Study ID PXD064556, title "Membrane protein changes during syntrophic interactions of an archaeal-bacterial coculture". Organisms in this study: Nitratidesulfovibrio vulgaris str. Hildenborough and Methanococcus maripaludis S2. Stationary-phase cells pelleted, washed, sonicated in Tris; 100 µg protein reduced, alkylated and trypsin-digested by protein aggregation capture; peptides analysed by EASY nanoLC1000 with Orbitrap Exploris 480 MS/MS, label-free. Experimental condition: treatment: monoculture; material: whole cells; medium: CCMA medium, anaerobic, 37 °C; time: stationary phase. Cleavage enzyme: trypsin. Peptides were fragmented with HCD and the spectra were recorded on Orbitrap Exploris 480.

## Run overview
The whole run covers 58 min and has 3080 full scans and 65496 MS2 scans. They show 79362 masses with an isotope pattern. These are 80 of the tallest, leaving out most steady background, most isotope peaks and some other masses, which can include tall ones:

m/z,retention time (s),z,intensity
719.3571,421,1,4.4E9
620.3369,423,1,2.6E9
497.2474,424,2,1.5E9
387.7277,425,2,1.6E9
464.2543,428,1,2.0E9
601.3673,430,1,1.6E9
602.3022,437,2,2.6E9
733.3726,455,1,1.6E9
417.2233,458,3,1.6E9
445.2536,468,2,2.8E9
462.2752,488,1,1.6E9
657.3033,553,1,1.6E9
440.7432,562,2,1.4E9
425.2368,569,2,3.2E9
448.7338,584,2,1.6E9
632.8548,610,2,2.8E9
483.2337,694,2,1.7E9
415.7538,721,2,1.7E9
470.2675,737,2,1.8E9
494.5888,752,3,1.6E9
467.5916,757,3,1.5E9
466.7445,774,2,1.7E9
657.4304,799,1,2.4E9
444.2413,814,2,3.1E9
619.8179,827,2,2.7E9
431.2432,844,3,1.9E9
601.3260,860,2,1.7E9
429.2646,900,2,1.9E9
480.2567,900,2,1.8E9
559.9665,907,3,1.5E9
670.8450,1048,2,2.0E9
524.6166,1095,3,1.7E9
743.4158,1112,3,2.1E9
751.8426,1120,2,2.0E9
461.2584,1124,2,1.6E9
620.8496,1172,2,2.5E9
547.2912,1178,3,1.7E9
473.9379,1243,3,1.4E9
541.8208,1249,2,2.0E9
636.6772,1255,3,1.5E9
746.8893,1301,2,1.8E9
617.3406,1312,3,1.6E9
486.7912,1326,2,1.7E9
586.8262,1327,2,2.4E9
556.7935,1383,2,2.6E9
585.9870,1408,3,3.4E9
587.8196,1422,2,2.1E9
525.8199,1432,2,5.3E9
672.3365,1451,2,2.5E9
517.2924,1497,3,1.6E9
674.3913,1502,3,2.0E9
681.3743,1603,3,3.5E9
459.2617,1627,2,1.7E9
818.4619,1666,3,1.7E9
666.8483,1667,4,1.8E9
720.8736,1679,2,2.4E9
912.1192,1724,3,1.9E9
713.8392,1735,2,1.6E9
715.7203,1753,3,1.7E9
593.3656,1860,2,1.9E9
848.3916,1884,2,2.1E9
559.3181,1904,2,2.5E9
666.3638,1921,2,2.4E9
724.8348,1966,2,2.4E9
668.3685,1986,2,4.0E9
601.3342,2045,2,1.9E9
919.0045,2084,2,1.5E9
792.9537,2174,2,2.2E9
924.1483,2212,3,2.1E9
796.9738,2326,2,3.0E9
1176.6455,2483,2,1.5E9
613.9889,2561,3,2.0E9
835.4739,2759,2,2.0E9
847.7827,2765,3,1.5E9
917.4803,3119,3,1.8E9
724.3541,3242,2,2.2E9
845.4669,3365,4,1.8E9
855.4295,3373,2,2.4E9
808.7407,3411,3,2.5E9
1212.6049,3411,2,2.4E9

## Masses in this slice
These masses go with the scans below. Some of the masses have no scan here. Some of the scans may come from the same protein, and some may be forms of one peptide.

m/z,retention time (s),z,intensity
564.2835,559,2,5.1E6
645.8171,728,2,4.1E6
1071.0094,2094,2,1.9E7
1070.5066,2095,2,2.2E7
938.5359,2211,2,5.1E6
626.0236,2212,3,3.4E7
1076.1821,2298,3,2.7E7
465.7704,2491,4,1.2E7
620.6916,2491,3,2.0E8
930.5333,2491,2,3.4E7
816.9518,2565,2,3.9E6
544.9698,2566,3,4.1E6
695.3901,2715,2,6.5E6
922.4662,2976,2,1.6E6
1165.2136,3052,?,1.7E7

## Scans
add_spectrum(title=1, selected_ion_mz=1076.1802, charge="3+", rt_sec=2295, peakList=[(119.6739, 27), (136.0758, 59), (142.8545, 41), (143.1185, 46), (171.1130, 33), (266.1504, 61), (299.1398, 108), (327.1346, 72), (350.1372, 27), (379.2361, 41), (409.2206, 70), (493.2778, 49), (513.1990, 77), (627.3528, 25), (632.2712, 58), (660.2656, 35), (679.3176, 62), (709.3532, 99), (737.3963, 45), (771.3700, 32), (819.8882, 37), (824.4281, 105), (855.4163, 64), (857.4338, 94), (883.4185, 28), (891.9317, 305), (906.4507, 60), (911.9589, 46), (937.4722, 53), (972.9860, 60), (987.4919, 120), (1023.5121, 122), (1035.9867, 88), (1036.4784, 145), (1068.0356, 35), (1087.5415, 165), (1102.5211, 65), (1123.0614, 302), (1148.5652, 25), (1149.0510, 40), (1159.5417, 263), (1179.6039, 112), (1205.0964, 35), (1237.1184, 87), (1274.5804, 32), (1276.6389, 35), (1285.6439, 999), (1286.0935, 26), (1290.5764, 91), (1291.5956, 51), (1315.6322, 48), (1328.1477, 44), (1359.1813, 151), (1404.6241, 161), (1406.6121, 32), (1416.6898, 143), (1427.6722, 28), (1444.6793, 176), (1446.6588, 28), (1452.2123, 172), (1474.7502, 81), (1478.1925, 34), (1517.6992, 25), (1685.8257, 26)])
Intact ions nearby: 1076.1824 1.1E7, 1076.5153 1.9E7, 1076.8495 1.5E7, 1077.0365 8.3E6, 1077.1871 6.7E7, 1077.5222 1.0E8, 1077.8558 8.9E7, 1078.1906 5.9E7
Candidate sequences:
1) GLTGNEMDIRLDEPPAINMGDYSTNISFR | confident
Protein: Arginine--tRNA ligase (argS, Q6LYG5)
Identified fragments: Imm-Y 136.08, a2 143.12, b2 171.11, int PPA 266.15, int PPAI 379.24, y3 409.22, int PPAIN 493.28, y6 737.40, b14^2+ 771.37, b15^2+ 819.89, y7 824.43, b16^2+ 855.42, y16-17^2+ 883.42, y16^2+ 891.93, b17^2+ 911.96, y8 987.49, y9 1102.52, y20^2+ 1148.57, y10 1159.54, y21^2+ 1205.10, y11 1290.58, b12 1315.63, y23^2+ 1328.15, y12 1404.62, a13 1416.69, b13 1444.68, y26^2+ 1478.19, y13 1517.70

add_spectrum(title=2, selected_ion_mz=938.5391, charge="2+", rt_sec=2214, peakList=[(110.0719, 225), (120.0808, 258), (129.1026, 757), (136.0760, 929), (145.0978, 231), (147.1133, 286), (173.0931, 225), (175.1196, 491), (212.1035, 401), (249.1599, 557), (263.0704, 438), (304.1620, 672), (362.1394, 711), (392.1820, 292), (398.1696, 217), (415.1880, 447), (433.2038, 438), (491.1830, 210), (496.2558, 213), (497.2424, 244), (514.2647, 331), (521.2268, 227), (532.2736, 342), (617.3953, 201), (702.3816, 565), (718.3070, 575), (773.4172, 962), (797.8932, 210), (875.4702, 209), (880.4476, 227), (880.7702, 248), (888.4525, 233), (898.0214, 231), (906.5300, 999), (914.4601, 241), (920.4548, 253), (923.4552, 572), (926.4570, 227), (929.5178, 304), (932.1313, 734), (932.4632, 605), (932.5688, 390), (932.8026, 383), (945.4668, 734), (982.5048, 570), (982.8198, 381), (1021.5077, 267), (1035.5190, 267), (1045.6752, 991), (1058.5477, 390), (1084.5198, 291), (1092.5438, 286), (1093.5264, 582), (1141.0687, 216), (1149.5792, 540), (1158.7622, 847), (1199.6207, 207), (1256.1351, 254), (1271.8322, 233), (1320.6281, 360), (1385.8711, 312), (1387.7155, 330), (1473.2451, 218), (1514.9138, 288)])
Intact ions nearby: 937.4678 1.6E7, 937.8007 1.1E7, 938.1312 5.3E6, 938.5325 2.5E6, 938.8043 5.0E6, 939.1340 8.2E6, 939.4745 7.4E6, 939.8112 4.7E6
Candidate sequences:
1) M[Oxidation]DVENLIITTLKDKVK | fairly confident
Protein: Arginine--tRNA ligase (argS, Q6LYG5)
Identified fragments: y1-18 129.10, y1 147.11, b2 263.07, b3 362.14, b4 491.18, y5 617.40, b6 718.31, parent-64^2+ 906.53, b8-18 926.46, parent-18^2+ 929.52, y8 932.57, y9 1045.68, y10 1158.76, y11 1271.83, y12 1385.87, y13 1514.91

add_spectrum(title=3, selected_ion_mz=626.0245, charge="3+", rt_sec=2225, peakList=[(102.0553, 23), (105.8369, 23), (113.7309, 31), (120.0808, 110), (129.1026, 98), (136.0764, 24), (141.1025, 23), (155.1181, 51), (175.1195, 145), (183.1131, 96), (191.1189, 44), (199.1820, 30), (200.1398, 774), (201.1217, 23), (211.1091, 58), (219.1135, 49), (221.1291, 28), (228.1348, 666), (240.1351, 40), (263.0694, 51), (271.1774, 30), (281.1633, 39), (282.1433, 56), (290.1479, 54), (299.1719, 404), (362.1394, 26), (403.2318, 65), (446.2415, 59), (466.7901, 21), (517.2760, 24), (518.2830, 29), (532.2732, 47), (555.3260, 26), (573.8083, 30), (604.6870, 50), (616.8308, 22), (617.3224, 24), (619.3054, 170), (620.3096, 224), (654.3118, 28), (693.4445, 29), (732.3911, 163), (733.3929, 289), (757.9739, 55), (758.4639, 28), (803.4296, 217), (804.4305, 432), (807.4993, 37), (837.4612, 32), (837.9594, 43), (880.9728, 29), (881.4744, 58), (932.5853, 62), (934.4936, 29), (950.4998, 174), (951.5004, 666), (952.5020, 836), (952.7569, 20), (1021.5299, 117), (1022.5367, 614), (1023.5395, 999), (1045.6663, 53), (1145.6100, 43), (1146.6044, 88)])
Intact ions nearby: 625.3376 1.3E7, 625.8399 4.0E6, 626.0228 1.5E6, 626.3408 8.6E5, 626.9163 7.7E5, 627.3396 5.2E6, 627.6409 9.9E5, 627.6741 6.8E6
The same neutral mass as scan 2, at another charge and at about the same time. Recurring here: scan 2's b2, b3, y8 and y9.
Candidate sequences:
1) M[Oxidation]DVENLIITTLKDKVK | fairly confident
Protein: Arginine--tRNA ligase (argS, Q6LYG5)
Identified fragments: Imm-E 102.06, y1-18 129.10, b2 263.07, b3 362.14, y8^2+ 466.79, parent-64^3+ 604.69, b6-64 654.31, y12^2+ 693.44, y13^2+ 757.97, y14^2+ 807.50, y8 932.59, y9 1045.67
Probably co-isolated: NLAFALSELDR, charge 2, m/z 624.84; its peaks: y1 175.12, b2 228.13, y2 290.15, b3 299.17, y3 403.23, b4 446.24, b5 517.28, y4 532.27, y5 619.31, y6 732.39, y7 803.43, y8 950.50, y9 1021.53

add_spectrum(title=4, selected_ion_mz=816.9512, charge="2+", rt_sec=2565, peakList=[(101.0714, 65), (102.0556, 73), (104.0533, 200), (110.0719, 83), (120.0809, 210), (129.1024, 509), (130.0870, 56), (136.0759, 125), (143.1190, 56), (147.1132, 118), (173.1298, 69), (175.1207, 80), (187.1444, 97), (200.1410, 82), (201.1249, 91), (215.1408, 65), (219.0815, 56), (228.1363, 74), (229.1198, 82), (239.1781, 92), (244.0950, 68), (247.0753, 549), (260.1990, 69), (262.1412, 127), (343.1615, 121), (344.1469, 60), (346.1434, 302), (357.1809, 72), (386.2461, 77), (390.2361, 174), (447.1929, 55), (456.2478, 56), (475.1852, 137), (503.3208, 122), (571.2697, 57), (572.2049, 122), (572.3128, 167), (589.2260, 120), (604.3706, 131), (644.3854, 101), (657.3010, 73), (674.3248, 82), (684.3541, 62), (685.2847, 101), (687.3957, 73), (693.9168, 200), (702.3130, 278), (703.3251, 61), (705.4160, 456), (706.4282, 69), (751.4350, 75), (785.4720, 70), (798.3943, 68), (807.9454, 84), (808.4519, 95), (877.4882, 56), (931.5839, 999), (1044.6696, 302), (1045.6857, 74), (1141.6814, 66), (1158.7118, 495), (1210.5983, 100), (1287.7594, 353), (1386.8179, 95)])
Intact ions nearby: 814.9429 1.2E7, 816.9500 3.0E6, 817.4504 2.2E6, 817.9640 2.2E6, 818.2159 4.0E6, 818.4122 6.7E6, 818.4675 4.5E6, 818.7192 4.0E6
Candidate sequences:
1) MDVENLIITTLKDK | confident
Protein: Arginine--tRNA ligase (argS, Q6LYG5)
Identified fragments: Imm-E 102.06, Imm-M 104.05, y1-18 129.10, y1-17 130.09, y1 147.11, int IT-28 187.14, int NL-28 200.14, int VE-28 201.12, int IT 215.14, a2 219.08, int NL 228.14, int VE 229.12, int EN 244.10, b2 247.08, y2 262.14, int VEN 343.16, int DVE 344.15, b3 346.14, int ENL 357.18, y3 390.24, a4 447.19, int VENL 456.25, b4 475.19, y4 503.32, b5-17 572.20, b5 589.23, y5 604.37, y11^2+ 644.39, a6 674.32, b6-17 685.28, y12^2+ 693.92, b6 702.31, y6 705.42, y13^2+ 751.44, parent-18^2+ 807.95, parent-18^2+ isotope 808.45, y8 931.58, y9 1044.67, y10-17 1141.68, y10 1158.71, y11 1287.76, y12 1386.82

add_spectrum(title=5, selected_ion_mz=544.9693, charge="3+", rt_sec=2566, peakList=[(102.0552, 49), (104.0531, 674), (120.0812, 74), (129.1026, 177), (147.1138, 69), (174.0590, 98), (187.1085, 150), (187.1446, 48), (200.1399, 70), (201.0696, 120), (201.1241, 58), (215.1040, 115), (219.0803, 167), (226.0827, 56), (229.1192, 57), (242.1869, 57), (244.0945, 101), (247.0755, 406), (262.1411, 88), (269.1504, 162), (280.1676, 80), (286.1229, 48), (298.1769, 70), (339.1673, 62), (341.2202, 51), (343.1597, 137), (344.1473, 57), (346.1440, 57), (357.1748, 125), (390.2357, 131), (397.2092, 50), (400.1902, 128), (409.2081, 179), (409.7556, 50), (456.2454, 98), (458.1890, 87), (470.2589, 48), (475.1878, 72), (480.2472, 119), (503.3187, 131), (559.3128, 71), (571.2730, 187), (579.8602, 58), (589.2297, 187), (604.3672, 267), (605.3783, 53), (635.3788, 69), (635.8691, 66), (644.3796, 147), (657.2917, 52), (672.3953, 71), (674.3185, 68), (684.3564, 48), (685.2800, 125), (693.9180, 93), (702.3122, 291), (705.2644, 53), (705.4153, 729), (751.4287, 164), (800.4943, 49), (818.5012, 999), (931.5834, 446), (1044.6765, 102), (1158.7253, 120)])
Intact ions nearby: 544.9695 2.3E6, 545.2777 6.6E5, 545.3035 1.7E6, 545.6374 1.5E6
The same neutral mass as scan 4, in a different charge state and at about the same time. Shared peaks include that scan's y4, y5, y6, y8, y9, y11^2+, y12^2+ and y13^2+.
Candidate sequences:
1) MDVENLIITTLKDK | confident
Protein: Arginine--tRNA ligase (argS, Q6LYG5)
Identified fragments: Imm-E 102.06, Imm-M 104.05, y1-18 129.10, y1 147.11, y3-17^2+ 187.11, int VE-28 201.12, int DV 215.10, a2 219.08, int EN-18 226.08, int VE 229.12, int LK 242.19, int EN 244.09, b2 247.08, y2 262.14, int ENL-18 339.17, int NLI 341.22, int VEN 343.16, int DVE 344.15, b3 346.14, int ENL 357.17, y3 390.24, y7^2+ 409.76, int VENL 456.25, int DVEN 458.19, int ENLI 470.26, b4 475.19, y4 503.32, y10^2+ 579.86, b5 589.23, y5 604.37, y11-18^2+ 635.38, y11-17^2+ 635.87, y11^2+ 644.38, a6 674.32, b6-17 685.28, y12^2+ 693.92, b6 702.31, y6 705.42, y13^2+ 751.43, y7-18 800.49, y7 818.50, y8 931.58, y9 1044.68

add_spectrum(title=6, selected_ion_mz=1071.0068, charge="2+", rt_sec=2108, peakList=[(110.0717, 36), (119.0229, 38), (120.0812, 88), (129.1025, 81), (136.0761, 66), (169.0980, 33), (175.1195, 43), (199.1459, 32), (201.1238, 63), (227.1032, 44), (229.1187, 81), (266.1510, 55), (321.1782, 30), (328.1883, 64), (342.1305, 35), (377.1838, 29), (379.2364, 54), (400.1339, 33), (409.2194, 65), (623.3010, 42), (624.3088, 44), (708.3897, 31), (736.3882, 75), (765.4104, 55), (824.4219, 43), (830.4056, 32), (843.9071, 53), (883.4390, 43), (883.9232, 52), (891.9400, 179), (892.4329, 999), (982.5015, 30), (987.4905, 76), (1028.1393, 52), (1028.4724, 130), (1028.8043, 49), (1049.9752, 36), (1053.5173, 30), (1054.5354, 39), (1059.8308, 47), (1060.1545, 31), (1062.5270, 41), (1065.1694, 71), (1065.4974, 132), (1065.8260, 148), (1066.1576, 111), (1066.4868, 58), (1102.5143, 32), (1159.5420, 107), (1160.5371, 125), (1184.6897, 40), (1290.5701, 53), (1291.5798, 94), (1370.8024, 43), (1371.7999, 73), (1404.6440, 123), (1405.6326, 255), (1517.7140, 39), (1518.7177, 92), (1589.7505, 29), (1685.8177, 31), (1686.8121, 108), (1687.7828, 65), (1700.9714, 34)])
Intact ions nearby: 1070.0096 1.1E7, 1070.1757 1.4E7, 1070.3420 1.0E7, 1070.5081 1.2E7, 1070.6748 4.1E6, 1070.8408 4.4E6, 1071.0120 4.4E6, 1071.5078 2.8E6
Candidate sequences:
1) LDEPPAINMGDYSTNISFR isolated at M+1 | fairly confident
Protein: Arginine--tRNA ligase (argS, Q6LYG5)
Identified fragments: Imm-F 120.08, Imm-Y 136.08, y1 175.12, a2 201.12, b2 229.12, int PPA 266.15, int DEP 342.13, int PPAI 379.24, y3 409.22, b6 623.30, b6 isotope 624.31, a7 708.39, b7 736.39, y7 824.42, y16^2+ 891.94, y8 987.49, y9 1102.51, y10 1159.54, y10 isotope 1160.54, y11 1290.57, y11 isotope 1291.58, y12 1404.64, y13 1517.71, y13 isotope 1518.72, y15 1685.82, y15 isotope 1686.81

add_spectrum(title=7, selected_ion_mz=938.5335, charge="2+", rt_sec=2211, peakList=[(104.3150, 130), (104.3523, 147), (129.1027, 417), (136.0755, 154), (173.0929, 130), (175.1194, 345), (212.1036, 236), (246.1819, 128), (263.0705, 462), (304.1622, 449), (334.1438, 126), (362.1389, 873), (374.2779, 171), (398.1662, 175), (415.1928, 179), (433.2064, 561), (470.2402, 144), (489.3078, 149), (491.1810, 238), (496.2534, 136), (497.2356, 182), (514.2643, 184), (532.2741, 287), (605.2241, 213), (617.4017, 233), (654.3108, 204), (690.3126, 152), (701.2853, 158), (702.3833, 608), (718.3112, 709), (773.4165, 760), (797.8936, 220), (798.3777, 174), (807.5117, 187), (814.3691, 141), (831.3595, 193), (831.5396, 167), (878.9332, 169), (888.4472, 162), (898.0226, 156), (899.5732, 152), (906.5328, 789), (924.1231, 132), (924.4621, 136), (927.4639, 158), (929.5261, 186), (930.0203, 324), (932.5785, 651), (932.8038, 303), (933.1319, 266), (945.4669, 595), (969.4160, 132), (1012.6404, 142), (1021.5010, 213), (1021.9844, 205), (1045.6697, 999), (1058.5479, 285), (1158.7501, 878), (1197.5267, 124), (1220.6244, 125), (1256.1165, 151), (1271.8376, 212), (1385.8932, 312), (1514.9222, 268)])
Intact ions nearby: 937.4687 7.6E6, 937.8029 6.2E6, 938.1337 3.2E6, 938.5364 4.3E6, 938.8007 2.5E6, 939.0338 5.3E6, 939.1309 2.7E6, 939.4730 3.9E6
The same neutral mass as scan 3, in a different charge state and at about the same time. The peaks in common include scan 3's b2, b3, y8 and y9.
Candidate sequences:
1) M[Oxidation]DVENLIITTLKDKVK | confident
Protein: Arginine--tRNA ligase (argS, Q6LYG5)
Identified fragments: y1-18 129.10, y2 246.18, b2 263.07, a3 334.14, b3 362.14, y3 374.28, y4 489.31, b4 491.18, b5 605.22, y5 617.40, b6-64 654.31, a6 690.31, b6-17 701.29, b6 718.31, b7-17 814.37, y7 831.54, parent-64^2+ 906.53, b8-17 927.46, parent-18^2+ 929.53, parent-17^2+ 930.02, y8 932.58, y9 1045.67, y10 1158.75, y11 1271.84, y12 1385.89, y13 1514.92

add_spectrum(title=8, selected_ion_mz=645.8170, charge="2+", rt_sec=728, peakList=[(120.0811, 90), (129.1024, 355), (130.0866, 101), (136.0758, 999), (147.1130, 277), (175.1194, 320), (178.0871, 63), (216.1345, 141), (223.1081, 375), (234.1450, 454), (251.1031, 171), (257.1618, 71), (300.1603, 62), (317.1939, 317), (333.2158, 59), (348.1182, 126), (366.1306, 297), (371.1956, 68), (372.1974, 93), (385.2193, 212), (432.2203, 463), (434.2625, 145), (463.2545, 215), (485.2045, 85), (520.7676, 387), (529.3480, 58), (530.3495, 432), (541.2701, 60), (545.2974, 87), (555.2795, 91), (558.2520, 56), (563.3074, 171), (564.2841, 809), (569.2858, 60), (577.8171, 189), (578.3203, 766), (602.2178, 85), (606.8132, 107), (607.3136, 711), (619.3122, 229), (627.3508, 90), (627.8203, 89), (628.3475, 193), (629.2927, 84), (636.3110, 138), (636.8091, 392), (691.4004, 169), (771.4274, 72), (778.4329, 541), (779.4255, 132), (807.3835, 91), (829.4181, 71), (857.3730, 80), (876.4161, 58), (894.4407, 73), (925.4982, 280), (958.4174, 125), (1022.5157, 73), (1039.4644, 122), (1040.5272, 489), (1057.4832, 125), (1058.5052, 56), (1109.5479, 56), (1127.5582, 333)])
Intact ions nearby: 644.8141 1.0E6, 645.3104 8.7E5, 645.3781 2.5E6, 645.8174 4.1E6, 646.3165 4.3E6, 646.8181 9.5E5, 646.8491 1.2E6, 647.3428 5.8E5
Candidate sequences:
1) YSDFSKETVSK | confident
Protein: Arginine--tRNA ligase (argS, Q6LYG5)
Identified fragments: Imm-F 120.08, y1-18 129.10, y1-17 130.09, Imm-Y 136.08, y1 147.11, y2-18 216.13, a2 223.11, y2 234.15, b2 251.10, y3 333.22, b3-18 348.12, b3 366.13, y4 434.26, y8^2+ 463.25, y9^2+ 520.77, y5-18 545.30, y10-18^2+ 555.28, y5 563.31, y10^2+ 564.28, parent-18^2+ 636.81, y6 691.40, y7 778.43, b7 857.37, y8 925.50, b8 958.42, y9-18 1022.52, y9 1040.53, b9 1057.48, y10-18 1109.55, y10 1127.56

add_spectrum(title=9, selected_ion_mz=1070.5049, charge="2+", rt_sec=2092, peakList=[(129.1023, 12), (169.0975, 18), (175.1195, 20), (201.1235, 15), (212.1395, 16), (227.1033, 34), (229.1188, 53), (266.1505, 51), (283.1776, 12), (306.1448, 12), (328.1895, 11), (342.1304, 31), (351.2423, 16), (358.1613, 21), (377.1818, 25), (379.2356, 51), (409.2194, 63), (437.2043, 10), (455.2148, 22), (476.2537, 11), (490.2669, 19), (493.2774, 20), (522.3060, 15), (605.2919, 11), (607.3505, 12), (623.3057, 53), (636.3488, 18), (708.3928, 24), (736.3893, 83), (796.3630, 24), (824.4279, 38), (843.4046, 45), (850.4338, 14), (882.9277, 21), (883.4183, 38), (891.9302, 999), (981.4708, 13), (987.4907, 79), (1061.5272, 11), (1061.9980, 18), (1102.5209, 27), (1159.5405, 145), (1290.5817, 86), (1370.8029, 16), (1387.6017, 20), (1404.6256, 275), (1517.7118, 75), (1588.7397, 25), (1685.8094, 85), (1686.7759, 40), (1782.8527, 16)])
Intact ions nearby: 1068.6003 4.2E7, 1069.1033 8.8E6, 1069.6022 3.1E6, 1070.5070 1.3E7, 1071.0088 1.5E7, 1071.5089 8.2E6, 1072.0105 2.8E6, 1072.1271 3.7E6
Against scan 1, this peptide measures about 1086.52 Da lighter. Recurring here: that scan's y7, y8, y9, y10, y11, y12, y13 and y16^2+. Shifted by that mass: that scan's b13 to 358.16 (b3 here).
Candidate sequences:
1) LDEPPAINMGDYSTNISFR | confident
Protein: Arginine--tRNA ligase (argS, Q6LYG5)
Identified fragments: int PA 169.10, y1 175.12, a2 201.12, int EP 227.10, b2 229.12, int PPA 266.15, int DEP 342.13, b3 358.16, int PPAI 379.24, y3 409.22, b4-18 437.20, b4 455.21, int PPAIN 493.28, y4 522.31, b6-18 605.29, b6 623.31, y5 636.35, a7 708.39, b7 736.39, y7 824.43, y15^2+ 843.40, b8 850.43, y16-18^2+ 882.93, y16-17^2+ 883.42, y16^2+ 891.93, b9 981.47, y8 987.49, parent-17^2+ 1062.00, y9 1102.52, y10 1159.54, y11 1290.58, y12-17 1387.60, y12 1404.63, y13 1517.71, y14 1588.74, y15 1685.81, y16 1782.85

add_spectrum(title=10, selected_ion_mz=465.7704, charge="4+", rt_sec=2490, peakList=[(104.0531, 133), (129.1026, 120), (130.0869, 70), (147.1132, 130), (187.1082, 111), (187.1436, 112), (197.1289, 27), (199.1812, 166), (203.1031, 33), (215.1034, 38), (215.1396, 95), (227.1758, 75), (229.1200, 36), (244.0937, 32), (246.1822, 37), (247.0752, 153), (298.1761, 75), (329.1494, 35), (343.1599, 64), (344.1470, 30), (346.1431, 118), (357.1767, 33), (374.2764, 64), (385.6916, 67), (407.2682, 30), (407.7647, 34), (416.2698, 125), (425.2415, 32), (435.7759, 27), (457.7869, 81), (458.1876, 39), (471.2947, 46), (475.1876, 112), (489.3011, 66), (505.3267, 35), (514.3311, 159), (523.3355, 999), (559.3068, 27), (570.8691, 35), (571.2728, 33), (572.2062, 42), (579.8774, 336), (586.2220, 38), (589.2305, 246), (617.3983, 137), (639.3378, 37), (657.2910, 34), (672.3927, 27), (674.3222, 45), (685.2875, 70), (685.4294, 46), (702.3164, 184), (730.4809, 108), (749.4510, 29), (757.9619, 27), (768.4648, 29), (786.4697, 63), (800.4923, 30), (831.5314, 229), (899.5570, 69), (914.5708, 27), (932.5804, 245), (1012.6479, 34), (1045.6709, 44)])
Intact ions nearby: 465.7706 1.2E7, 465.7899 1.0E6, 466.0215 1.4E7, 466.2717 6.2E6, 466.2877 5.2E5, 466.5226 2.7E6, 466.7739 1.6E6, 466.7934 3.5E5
Against scan 3, this peptide measures about 16.00 Da lighter. The peaks in common include scan 3's y8, y9 and y13^2+. Shifted by that mass: that scan's b2 to 247.08, b3 to 346.14.
Candidate sequences:
1) MDVENLIITTLKDKVK | confident
Protein: Arginine--tRNA ligase (argS, Q6LYG5)
Identified fragments: Imm-M 104.05, y1-18 129.10, y1-17 130.09, y1 147.11, int DV-28 187.11, int IT-28 187.14, int IT-18 197.13, int LI-28 199.18, int TT 203.10, int DV 215.10, int IT 215.14, int LI 227.18, int VE 229.12, int EN 244.09, y2 246.18, b2 247.08, int VEN 343.16, int DVE 344.15, b3 346.14, int ENL 357.18, y3 374.28, y7-18^2+ 407.27, y7^2+ 416.27, y8-18^2+ 457.79, int DVEN 458.19, y4-18 471.29, b4 475.19, y4 489.30, y9-18^2+ 514.33, y9^2+ 523.34, y10-18^2+ 570.87, b5-17 572.21, y10^2+ 579.88, b5 589.23, y5 617.40, a6 674.32, b6-17 685.29, b6 702.32, y6 730.48, y13-17^2+ 749.45, y13^2+ 757.96, y7 831.53, y8-18 914.57, y8 932.58, y9 1045.67

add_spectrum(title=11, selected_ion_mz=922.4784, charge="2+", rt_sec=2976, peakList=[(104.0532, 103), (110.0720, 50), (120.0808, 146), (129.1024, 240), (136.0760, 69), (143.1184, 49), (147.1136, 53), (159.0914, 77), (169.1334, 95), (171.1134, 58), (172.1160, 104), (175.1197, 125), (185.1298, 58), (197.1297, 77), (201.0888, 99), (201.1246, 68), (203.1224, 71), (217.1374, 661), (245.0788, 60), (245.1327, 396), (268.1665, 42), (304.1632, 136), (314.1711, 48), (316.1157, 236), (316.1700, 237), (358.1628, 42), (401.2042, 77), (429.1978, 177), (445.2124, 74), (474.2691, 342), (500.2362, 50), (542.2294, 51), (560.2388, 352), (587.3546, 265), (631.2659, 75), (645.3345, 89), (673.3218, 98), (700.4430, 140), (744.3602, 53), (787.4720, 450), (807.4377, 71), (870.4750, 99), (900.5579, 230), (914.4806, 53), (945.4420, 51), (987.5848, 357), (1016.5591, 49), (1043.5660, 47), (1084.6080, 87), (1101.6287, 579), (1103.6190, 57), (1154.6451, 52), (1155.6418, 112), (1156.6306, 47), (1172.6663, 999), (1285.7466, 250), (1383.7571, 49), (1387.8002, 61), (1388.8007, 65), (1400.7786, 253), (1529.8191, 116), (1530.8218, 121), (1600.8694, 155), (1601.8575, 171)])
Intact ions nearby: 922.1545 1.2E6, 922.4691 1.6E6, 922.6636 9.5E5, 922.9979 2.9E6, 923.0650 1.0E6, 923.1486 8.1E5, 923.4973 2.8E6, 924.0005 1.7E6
Candidate sequences: unknown

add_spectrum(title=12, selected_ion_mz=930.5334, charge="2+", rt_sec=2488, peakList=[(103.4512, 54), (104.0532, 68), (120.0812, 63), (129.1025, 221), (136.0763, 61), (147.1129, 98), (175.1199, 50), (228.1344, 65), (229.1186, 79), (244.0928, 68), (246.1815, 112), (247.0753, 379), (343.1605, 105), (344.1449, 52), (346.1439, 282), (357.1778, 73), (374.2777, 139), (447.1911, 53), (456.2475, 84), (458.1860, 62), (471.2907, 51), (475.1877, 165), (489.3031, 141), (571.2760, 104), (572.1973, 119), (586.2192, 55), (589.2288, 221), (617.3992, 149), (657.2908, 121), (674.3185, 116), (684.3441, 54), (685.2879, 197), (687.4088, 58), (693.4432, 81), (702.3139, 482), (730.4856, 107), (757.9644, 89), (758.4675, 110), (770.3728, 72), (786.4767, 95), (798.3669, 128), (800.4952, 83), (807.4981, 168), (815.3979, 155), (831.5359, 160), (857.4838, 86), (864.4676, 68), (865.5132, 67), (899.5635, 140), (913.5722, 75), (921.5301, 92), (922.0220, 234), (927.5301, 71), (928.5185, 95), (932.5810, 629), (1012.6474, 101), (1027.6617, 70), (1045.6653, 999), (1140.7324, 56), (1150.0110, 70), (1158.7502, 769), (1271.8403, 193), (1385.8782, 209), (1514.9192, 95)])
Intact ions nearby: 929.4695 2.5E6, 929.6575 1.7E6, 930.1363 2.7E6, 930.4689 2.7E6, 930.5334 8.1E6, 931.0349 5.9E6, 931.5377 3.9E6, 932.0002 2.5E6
Same neutral mass as scan 10, at another charge and at about the same time. Recurring here: that scan's y3, y4, y5, y6, y7, y8, y9 and y13^2+.
Candidate sequences:
1) MDVENLIITTLKDKVK | confident
Protein: Arginine--tRNA ligase (argS, Q6LYG5)
Identified fragments: Imm-M 104.05, y1-18 129.10, y1 147.11, int NL 228.13, int VE 229.12, int EN 244.09, y2 246.18, b2 247.08, int VEN 343.16, int DVE 344.14, b3 346.14, int ENL 357.18, y3 374.28, a4 447.19, int VENL 456.25, y4-18 471.29, b4 475.19, y4 489.30, b5 589.23, y5 617.40, a6 674.32, b6-17 685.29, y12^2+ 693.44, b6 702.31, y6 730.49, y13^2+ 757.96, y13^2+ isotope 758.47, b7-17 798.37, y14^2+ 807.50, b7 815.40, y7 831.54, b15^2+ 857.48, parent-18^2+ 921.53, parent-17^2+ 922.02, y8 932.58, y9-18 1027.66, y9 1045.67, y10-18 1140.73, y10 1158.75, y11 1271.84, y12 1385.88, y13 1514.92

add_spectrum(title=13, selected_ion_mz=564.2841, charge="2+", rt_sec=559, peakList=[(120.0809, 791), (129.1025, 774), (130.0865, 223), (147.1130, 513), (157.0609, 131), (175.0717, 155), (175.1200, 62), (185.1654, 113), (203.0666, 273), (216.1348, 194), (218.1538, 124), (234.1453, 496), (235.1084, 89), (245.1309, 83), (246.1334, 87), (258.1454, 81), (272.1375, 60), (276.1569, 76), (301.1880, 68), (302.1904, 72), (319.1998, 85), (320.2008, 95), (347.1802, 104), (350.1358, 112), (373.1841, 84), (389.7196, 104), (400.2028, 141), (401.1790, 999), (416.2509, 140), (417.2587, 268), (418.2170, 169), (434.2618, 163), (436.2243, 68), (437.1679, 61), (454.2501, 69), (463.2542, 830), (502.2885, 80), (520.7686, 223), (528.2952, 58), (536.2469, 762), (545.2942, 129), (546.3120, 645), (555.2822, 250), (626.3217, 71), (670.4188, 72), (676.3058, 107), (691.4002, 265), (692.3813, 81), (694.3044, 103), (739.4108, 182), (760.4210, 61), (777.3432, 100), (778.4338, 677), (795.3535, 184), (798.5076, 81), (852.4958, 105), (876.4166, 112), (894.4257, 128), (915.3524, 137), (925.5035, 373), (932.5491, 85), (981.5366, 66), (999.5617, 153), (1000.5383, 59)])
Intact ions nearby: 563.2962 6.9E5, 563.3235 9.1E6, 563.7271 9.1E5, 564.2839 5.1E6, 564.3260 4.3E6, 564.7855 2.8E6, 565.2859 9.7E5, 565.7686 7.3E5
Compared with scan 8, this peptide measures about 163.07 Da lighter. The peaks in common include scan 8's y1, y2, y4, y6, y7, y8, y8^2+ and y9^2+. Shifted by that mass: scan 8's b3 to 203.07 (b2 here), b7 to 694.30 (b6 here), b8 to 795.35 (b7 here), b9 to 894.43 (b8 here).
Candidate sequences:
1) SDFSKETVSK | confident
Protein: Arginine--tRNA ligase (argS, Q6LYG5)
Identified fragments: Imm-F 120.08, y1-18 129.10, y1-17 130.09, y1 147.11, a2 175.07, b2 203.07, y2-18 216.13, y2 234.15, int FS 235.11, int KE 258.15, b3 350.14, y7^2+ 389.72, y4-18 416.25, y4 434.26, b4 437.17, y8-18^2+ 454.25, y8^2+ 463.25, y9^2+ 520.77, y5-18 545.29, parent-18^2+ 555.28, y6 691.40, b6 694.30, y7-18 760.42, b7-18 777.34, y7 778.43, b7 795.35, b8-18 876.42, b8 894.43, y8 925.50

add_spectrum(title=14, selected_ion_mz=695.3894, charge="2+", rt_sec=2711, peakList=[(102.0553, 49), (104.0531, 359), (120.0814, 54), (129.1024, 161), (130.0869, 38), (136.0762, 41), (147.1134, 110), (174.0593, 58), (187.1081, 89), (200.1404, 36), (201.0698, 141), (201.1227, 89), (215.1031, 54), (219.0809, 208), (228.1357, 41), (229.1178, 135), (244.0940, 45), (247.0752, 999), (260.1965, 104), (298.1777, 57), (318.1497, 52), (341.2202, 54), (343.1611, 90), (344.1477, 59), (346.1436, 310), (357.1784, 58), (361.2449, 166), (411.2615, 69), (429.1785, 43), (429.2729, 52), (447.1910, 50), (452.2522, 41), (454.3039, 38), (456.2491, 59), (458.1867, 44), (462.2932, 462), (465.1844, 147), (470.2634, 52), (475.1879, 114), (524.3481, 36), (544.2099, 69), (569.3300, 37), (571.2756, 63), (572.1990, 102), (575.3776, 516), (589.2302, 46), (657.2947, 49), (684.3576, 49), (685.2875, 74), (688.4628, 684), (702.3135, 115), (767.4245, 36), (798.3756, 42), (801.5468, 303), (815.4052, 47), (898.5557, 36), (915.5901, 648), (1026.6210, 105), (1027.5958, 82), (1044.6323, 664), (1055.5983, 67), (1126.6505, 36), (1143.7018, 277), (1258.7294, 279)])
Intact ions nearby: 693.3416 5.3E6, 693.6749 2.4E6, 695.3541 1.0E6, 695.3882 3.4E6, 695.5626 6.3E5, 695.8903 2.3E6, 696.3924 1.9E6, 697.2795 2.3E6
Compared with scan 5, this peptide measures about 243.12 Da lighter. Shared peaks include that scan's b2, b3, b4, b5, b6 and y1. Shifted by that mass: scan 5's y4 to 260.20 (y2 here), y5 to 361.24 (y3 here), y6 to 462.29 (y4 here), y7 to 575.38 (y5 here), y8 to 688.46 (y6 here).
Candidate sequences:
1) MDVENLIITTLK | confident
Protein: Arginine--tRNA ligase (argS, Q6LYG5)
Identified fragments: Imm-E 102.06, Imm-M 104.05, y1-18 129.10, y1-17 130.09, y1 147.11, int DV-28 187.11, int NL-28 200.14, int VE-28 201.12, int DV 215.10, a2 219.08, int NL 228.14, int VE 229.12, int EN 244.09, b2 247.08, y2 260.20, a3 318.15, int NLI 341.22, int VEN 343.16, int DVE 344.15, b3 346.14, int ENL 357.18, y3 361.24, int IITT 429.27, a4 447.19, int NLII 454.30, int VENL 456.25, int DVEN 458.19, y4 462.29, int ENLI 470.26, b4 475.19, b5-17 572.20, y5 575.38, b5 589.23, b6-17 685.29, y6 688.46, b6 702.31, b7-17 798.38, y7 801.55, b7 815.41, y8-17 898.56, y8 915.59, y9-18 1026.62, y9 1044.63, y10 1143.70, y11 1258.73

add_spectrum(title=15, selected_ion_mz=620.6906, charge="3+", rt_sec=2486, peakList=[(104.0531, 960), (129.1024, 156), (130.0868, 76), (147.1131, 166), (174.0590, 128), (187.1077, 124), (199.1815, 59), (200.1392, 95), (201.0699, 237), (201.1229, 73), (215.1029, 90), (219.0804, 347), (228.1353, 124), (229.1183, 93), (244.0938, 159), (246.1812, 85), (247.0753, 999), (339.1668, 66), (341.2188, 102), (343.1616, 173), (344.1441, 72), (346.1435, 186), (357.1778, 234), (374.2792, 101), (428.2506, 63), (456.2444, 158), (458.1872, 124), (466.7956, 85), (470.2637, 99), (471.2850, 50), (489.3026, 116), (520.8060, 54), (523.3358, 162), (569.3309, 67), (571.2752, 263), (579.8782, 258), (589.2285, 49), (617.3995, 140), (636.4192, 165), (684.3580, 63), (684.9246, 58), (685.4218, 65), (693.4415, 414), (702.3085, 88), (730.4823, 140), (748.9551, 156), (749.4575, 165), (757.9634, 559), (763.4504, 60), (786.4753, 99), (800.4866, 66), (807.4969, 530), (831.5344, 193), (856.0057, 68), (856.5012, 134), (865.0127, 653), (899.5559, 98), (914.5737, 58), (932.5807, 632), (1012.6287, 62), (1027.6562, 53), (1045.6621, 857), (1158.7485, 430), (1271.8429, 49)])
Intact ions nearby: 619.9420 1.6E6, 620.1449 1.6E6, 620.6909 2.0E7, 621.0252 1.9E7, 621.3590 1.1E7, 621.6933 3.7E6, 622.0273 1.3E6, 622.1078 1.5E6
Same neutral mass as scan 12, at another charge and at about the same time. The peaks in common include scan 12's y7, y8, y9, y10, y11, y12^2+, y13^2+ and y14^2+.
Candidate sequences:
1) MDVENLIITTLKDKVK | confident
Protein: Arginine--tRNA ligase (argS, Q6LYG5)
Identified fragments: Imm-M 104.05, y1-18 129.10, y1-17 130.09, y1 147.11, int DV-28 187.11, int NL-28 200.14, int VE-28 201.12, int DV 215.10, a2 219.08, int NL 228.14, int VE 229.12, int EN 244.09, y2 246.18, b2 247.08, int ENL-18 339.17, int NLI 341.22, int VEN 343.16, int DVE 344.14, b3 346.14, int ENL 357.18, y3 374.28, int VENL 456.24, int DVEN 458.19, y8^2+ 466.80, int ENLI 470.26, y4 489.30, y9^2+ 523.34, y10^2+ 579.88, b5 589.23, y5 617.40, y11^2+ 636.42, y12-17^2+ 684.92, y12-17^2+ isotope 685.42, y12^2+ 693.44, b6 702.31, y6 730.48, y13-18^2+ 748.96, y13-18^2+ isotope 749.46, y13^2+ 757.96, y14^2+ 807.50, y7 831.53, y15-18^2+ 856.01, y15-17^2+ 856.50, y15^2+ 865.01, y8-18 914.57, y8 932.58, y9-18 1027.66, y9 1045.66, y10 1158.75, y11 1271.84

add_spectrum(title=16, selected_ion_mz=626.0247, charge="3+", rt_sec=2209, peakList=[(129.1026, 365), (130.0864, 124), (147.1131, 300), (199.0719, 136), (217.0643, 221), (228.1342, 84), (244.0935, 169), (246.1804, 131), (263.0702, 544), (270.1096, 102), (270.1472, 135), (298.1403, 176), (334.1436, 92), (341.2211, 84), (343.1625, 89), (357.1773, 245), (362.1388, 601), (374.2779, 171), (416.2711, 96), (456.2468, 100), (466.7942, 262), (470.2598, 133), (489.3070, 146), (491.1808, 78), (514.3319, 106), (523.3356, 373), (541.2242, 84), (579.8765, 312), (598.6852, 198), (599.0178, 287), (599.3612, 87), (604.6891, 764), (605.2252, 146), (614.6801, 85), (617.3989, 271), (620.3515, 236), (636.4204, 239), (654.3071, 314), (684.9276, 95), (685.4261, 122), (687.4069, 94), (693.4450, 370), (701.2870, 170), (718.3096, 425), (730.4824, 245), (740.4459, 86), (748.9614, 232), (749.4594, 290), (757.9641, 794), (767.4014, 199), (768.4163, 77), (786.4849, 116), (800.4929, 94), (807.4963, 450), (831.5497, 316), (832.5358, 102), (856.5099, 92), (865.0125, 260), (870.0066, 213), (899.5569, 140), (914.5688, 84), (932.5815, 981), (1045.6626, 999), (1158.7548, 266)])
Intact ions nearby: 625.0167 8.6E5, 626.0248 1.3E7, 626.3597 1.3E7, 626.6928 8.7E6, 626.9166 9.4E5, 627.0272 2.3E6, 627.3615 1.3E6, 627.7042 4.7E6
Same neutral mass as scan 7, in a different charge state and at about the same time. Recurring here: scan 7's b6, y2, y3, y4, y5, y8, y9 and y10.
Candidate sequences:
1) M[Oxidation]DVENLIITTLKDKVK | confident
Protein: Arginine--tRNA ligase (argS, Q6LYG5)
Identified fragments: y1-18 129.10, y1-17 130.09, y1 147.11, b2-64 199.07, int NL 228.13, int EN 244.09, y2 246.18, b2 263.07, b3-64 298.14, a3 334.14, int NLI 341.22, int VEN 343.16, int ENL 357.18, b3 362.14, y3 374.28, y7^2+ 416.27, int VENL 456.25, y8^2+ 466.79, int ENLI 470.26, y4 489.31, b4 491.18, y9-18^2+ 514.33, y9^2+ 523.34, b5-64 541.22, y10^2+ 579.88, parent-64^3+ 604.69, b5 605.23, y5 617.40, parent-17^3+ 620.35, y11^2+ 636.42, b6-64 654.31, y12-17^2+ 684.93, y12-17^2+ isotope 685.43, y12^2+ 693.45, b6-17 701.29, b6 718.31, y6 730.48, y13-18^2+ 748.96, y13-18^2+ isotope 749.46, y13^2+ 757.96, y14^2+ 807.50, y15^2+ 865.01, y8-18 914.57, y8 932.58, y9 1045.66, y10 1158.75

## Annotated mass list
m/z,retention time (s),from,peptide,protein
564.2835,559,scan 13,SDFSKETVSK,argS
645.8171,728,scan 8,YSDFSKETVSK,argS
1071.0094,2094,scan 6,LDEPPAINMGDYSTNISFR isolated at M+1,argS
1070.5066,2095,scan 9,LDEPPAINMGDYSTNISFR,argS
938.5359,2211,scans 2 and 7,M[Oxidation]DVENLIITTLKDKVK,argS
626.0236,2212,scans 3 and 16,M[Oxidation]DVENLIITTLKDKVK,argS
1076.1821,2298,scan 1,GLTGNEMDIRLDEPPAINMGDYSTNISFR,argS
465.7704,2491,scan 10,MDVENLIITTLKDKVK,argS
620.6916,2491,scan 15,MDVENLIITTLKDKVK,argS
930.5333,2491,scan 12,MDVENLIITTLKDKVK,argS
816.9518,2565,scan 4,MDVENLIITTLKDK,argS
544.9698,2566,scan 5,MDVENLIITTLKDK,argS
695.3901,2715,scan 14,MDVENLIITTLK,argS
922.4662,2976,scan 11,unknown,-
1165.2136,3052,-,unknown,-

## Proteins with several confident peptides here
- Scans 1, 2, 3, 4, 5, 6, 7, 8, 9, 10, 12, 13, 14, 15 and 16: 7 peptides of Arginine--tRNA ligase (argS, Q6LYG5). These scans cover residues 1-45 and 86-96 of its 566 residues.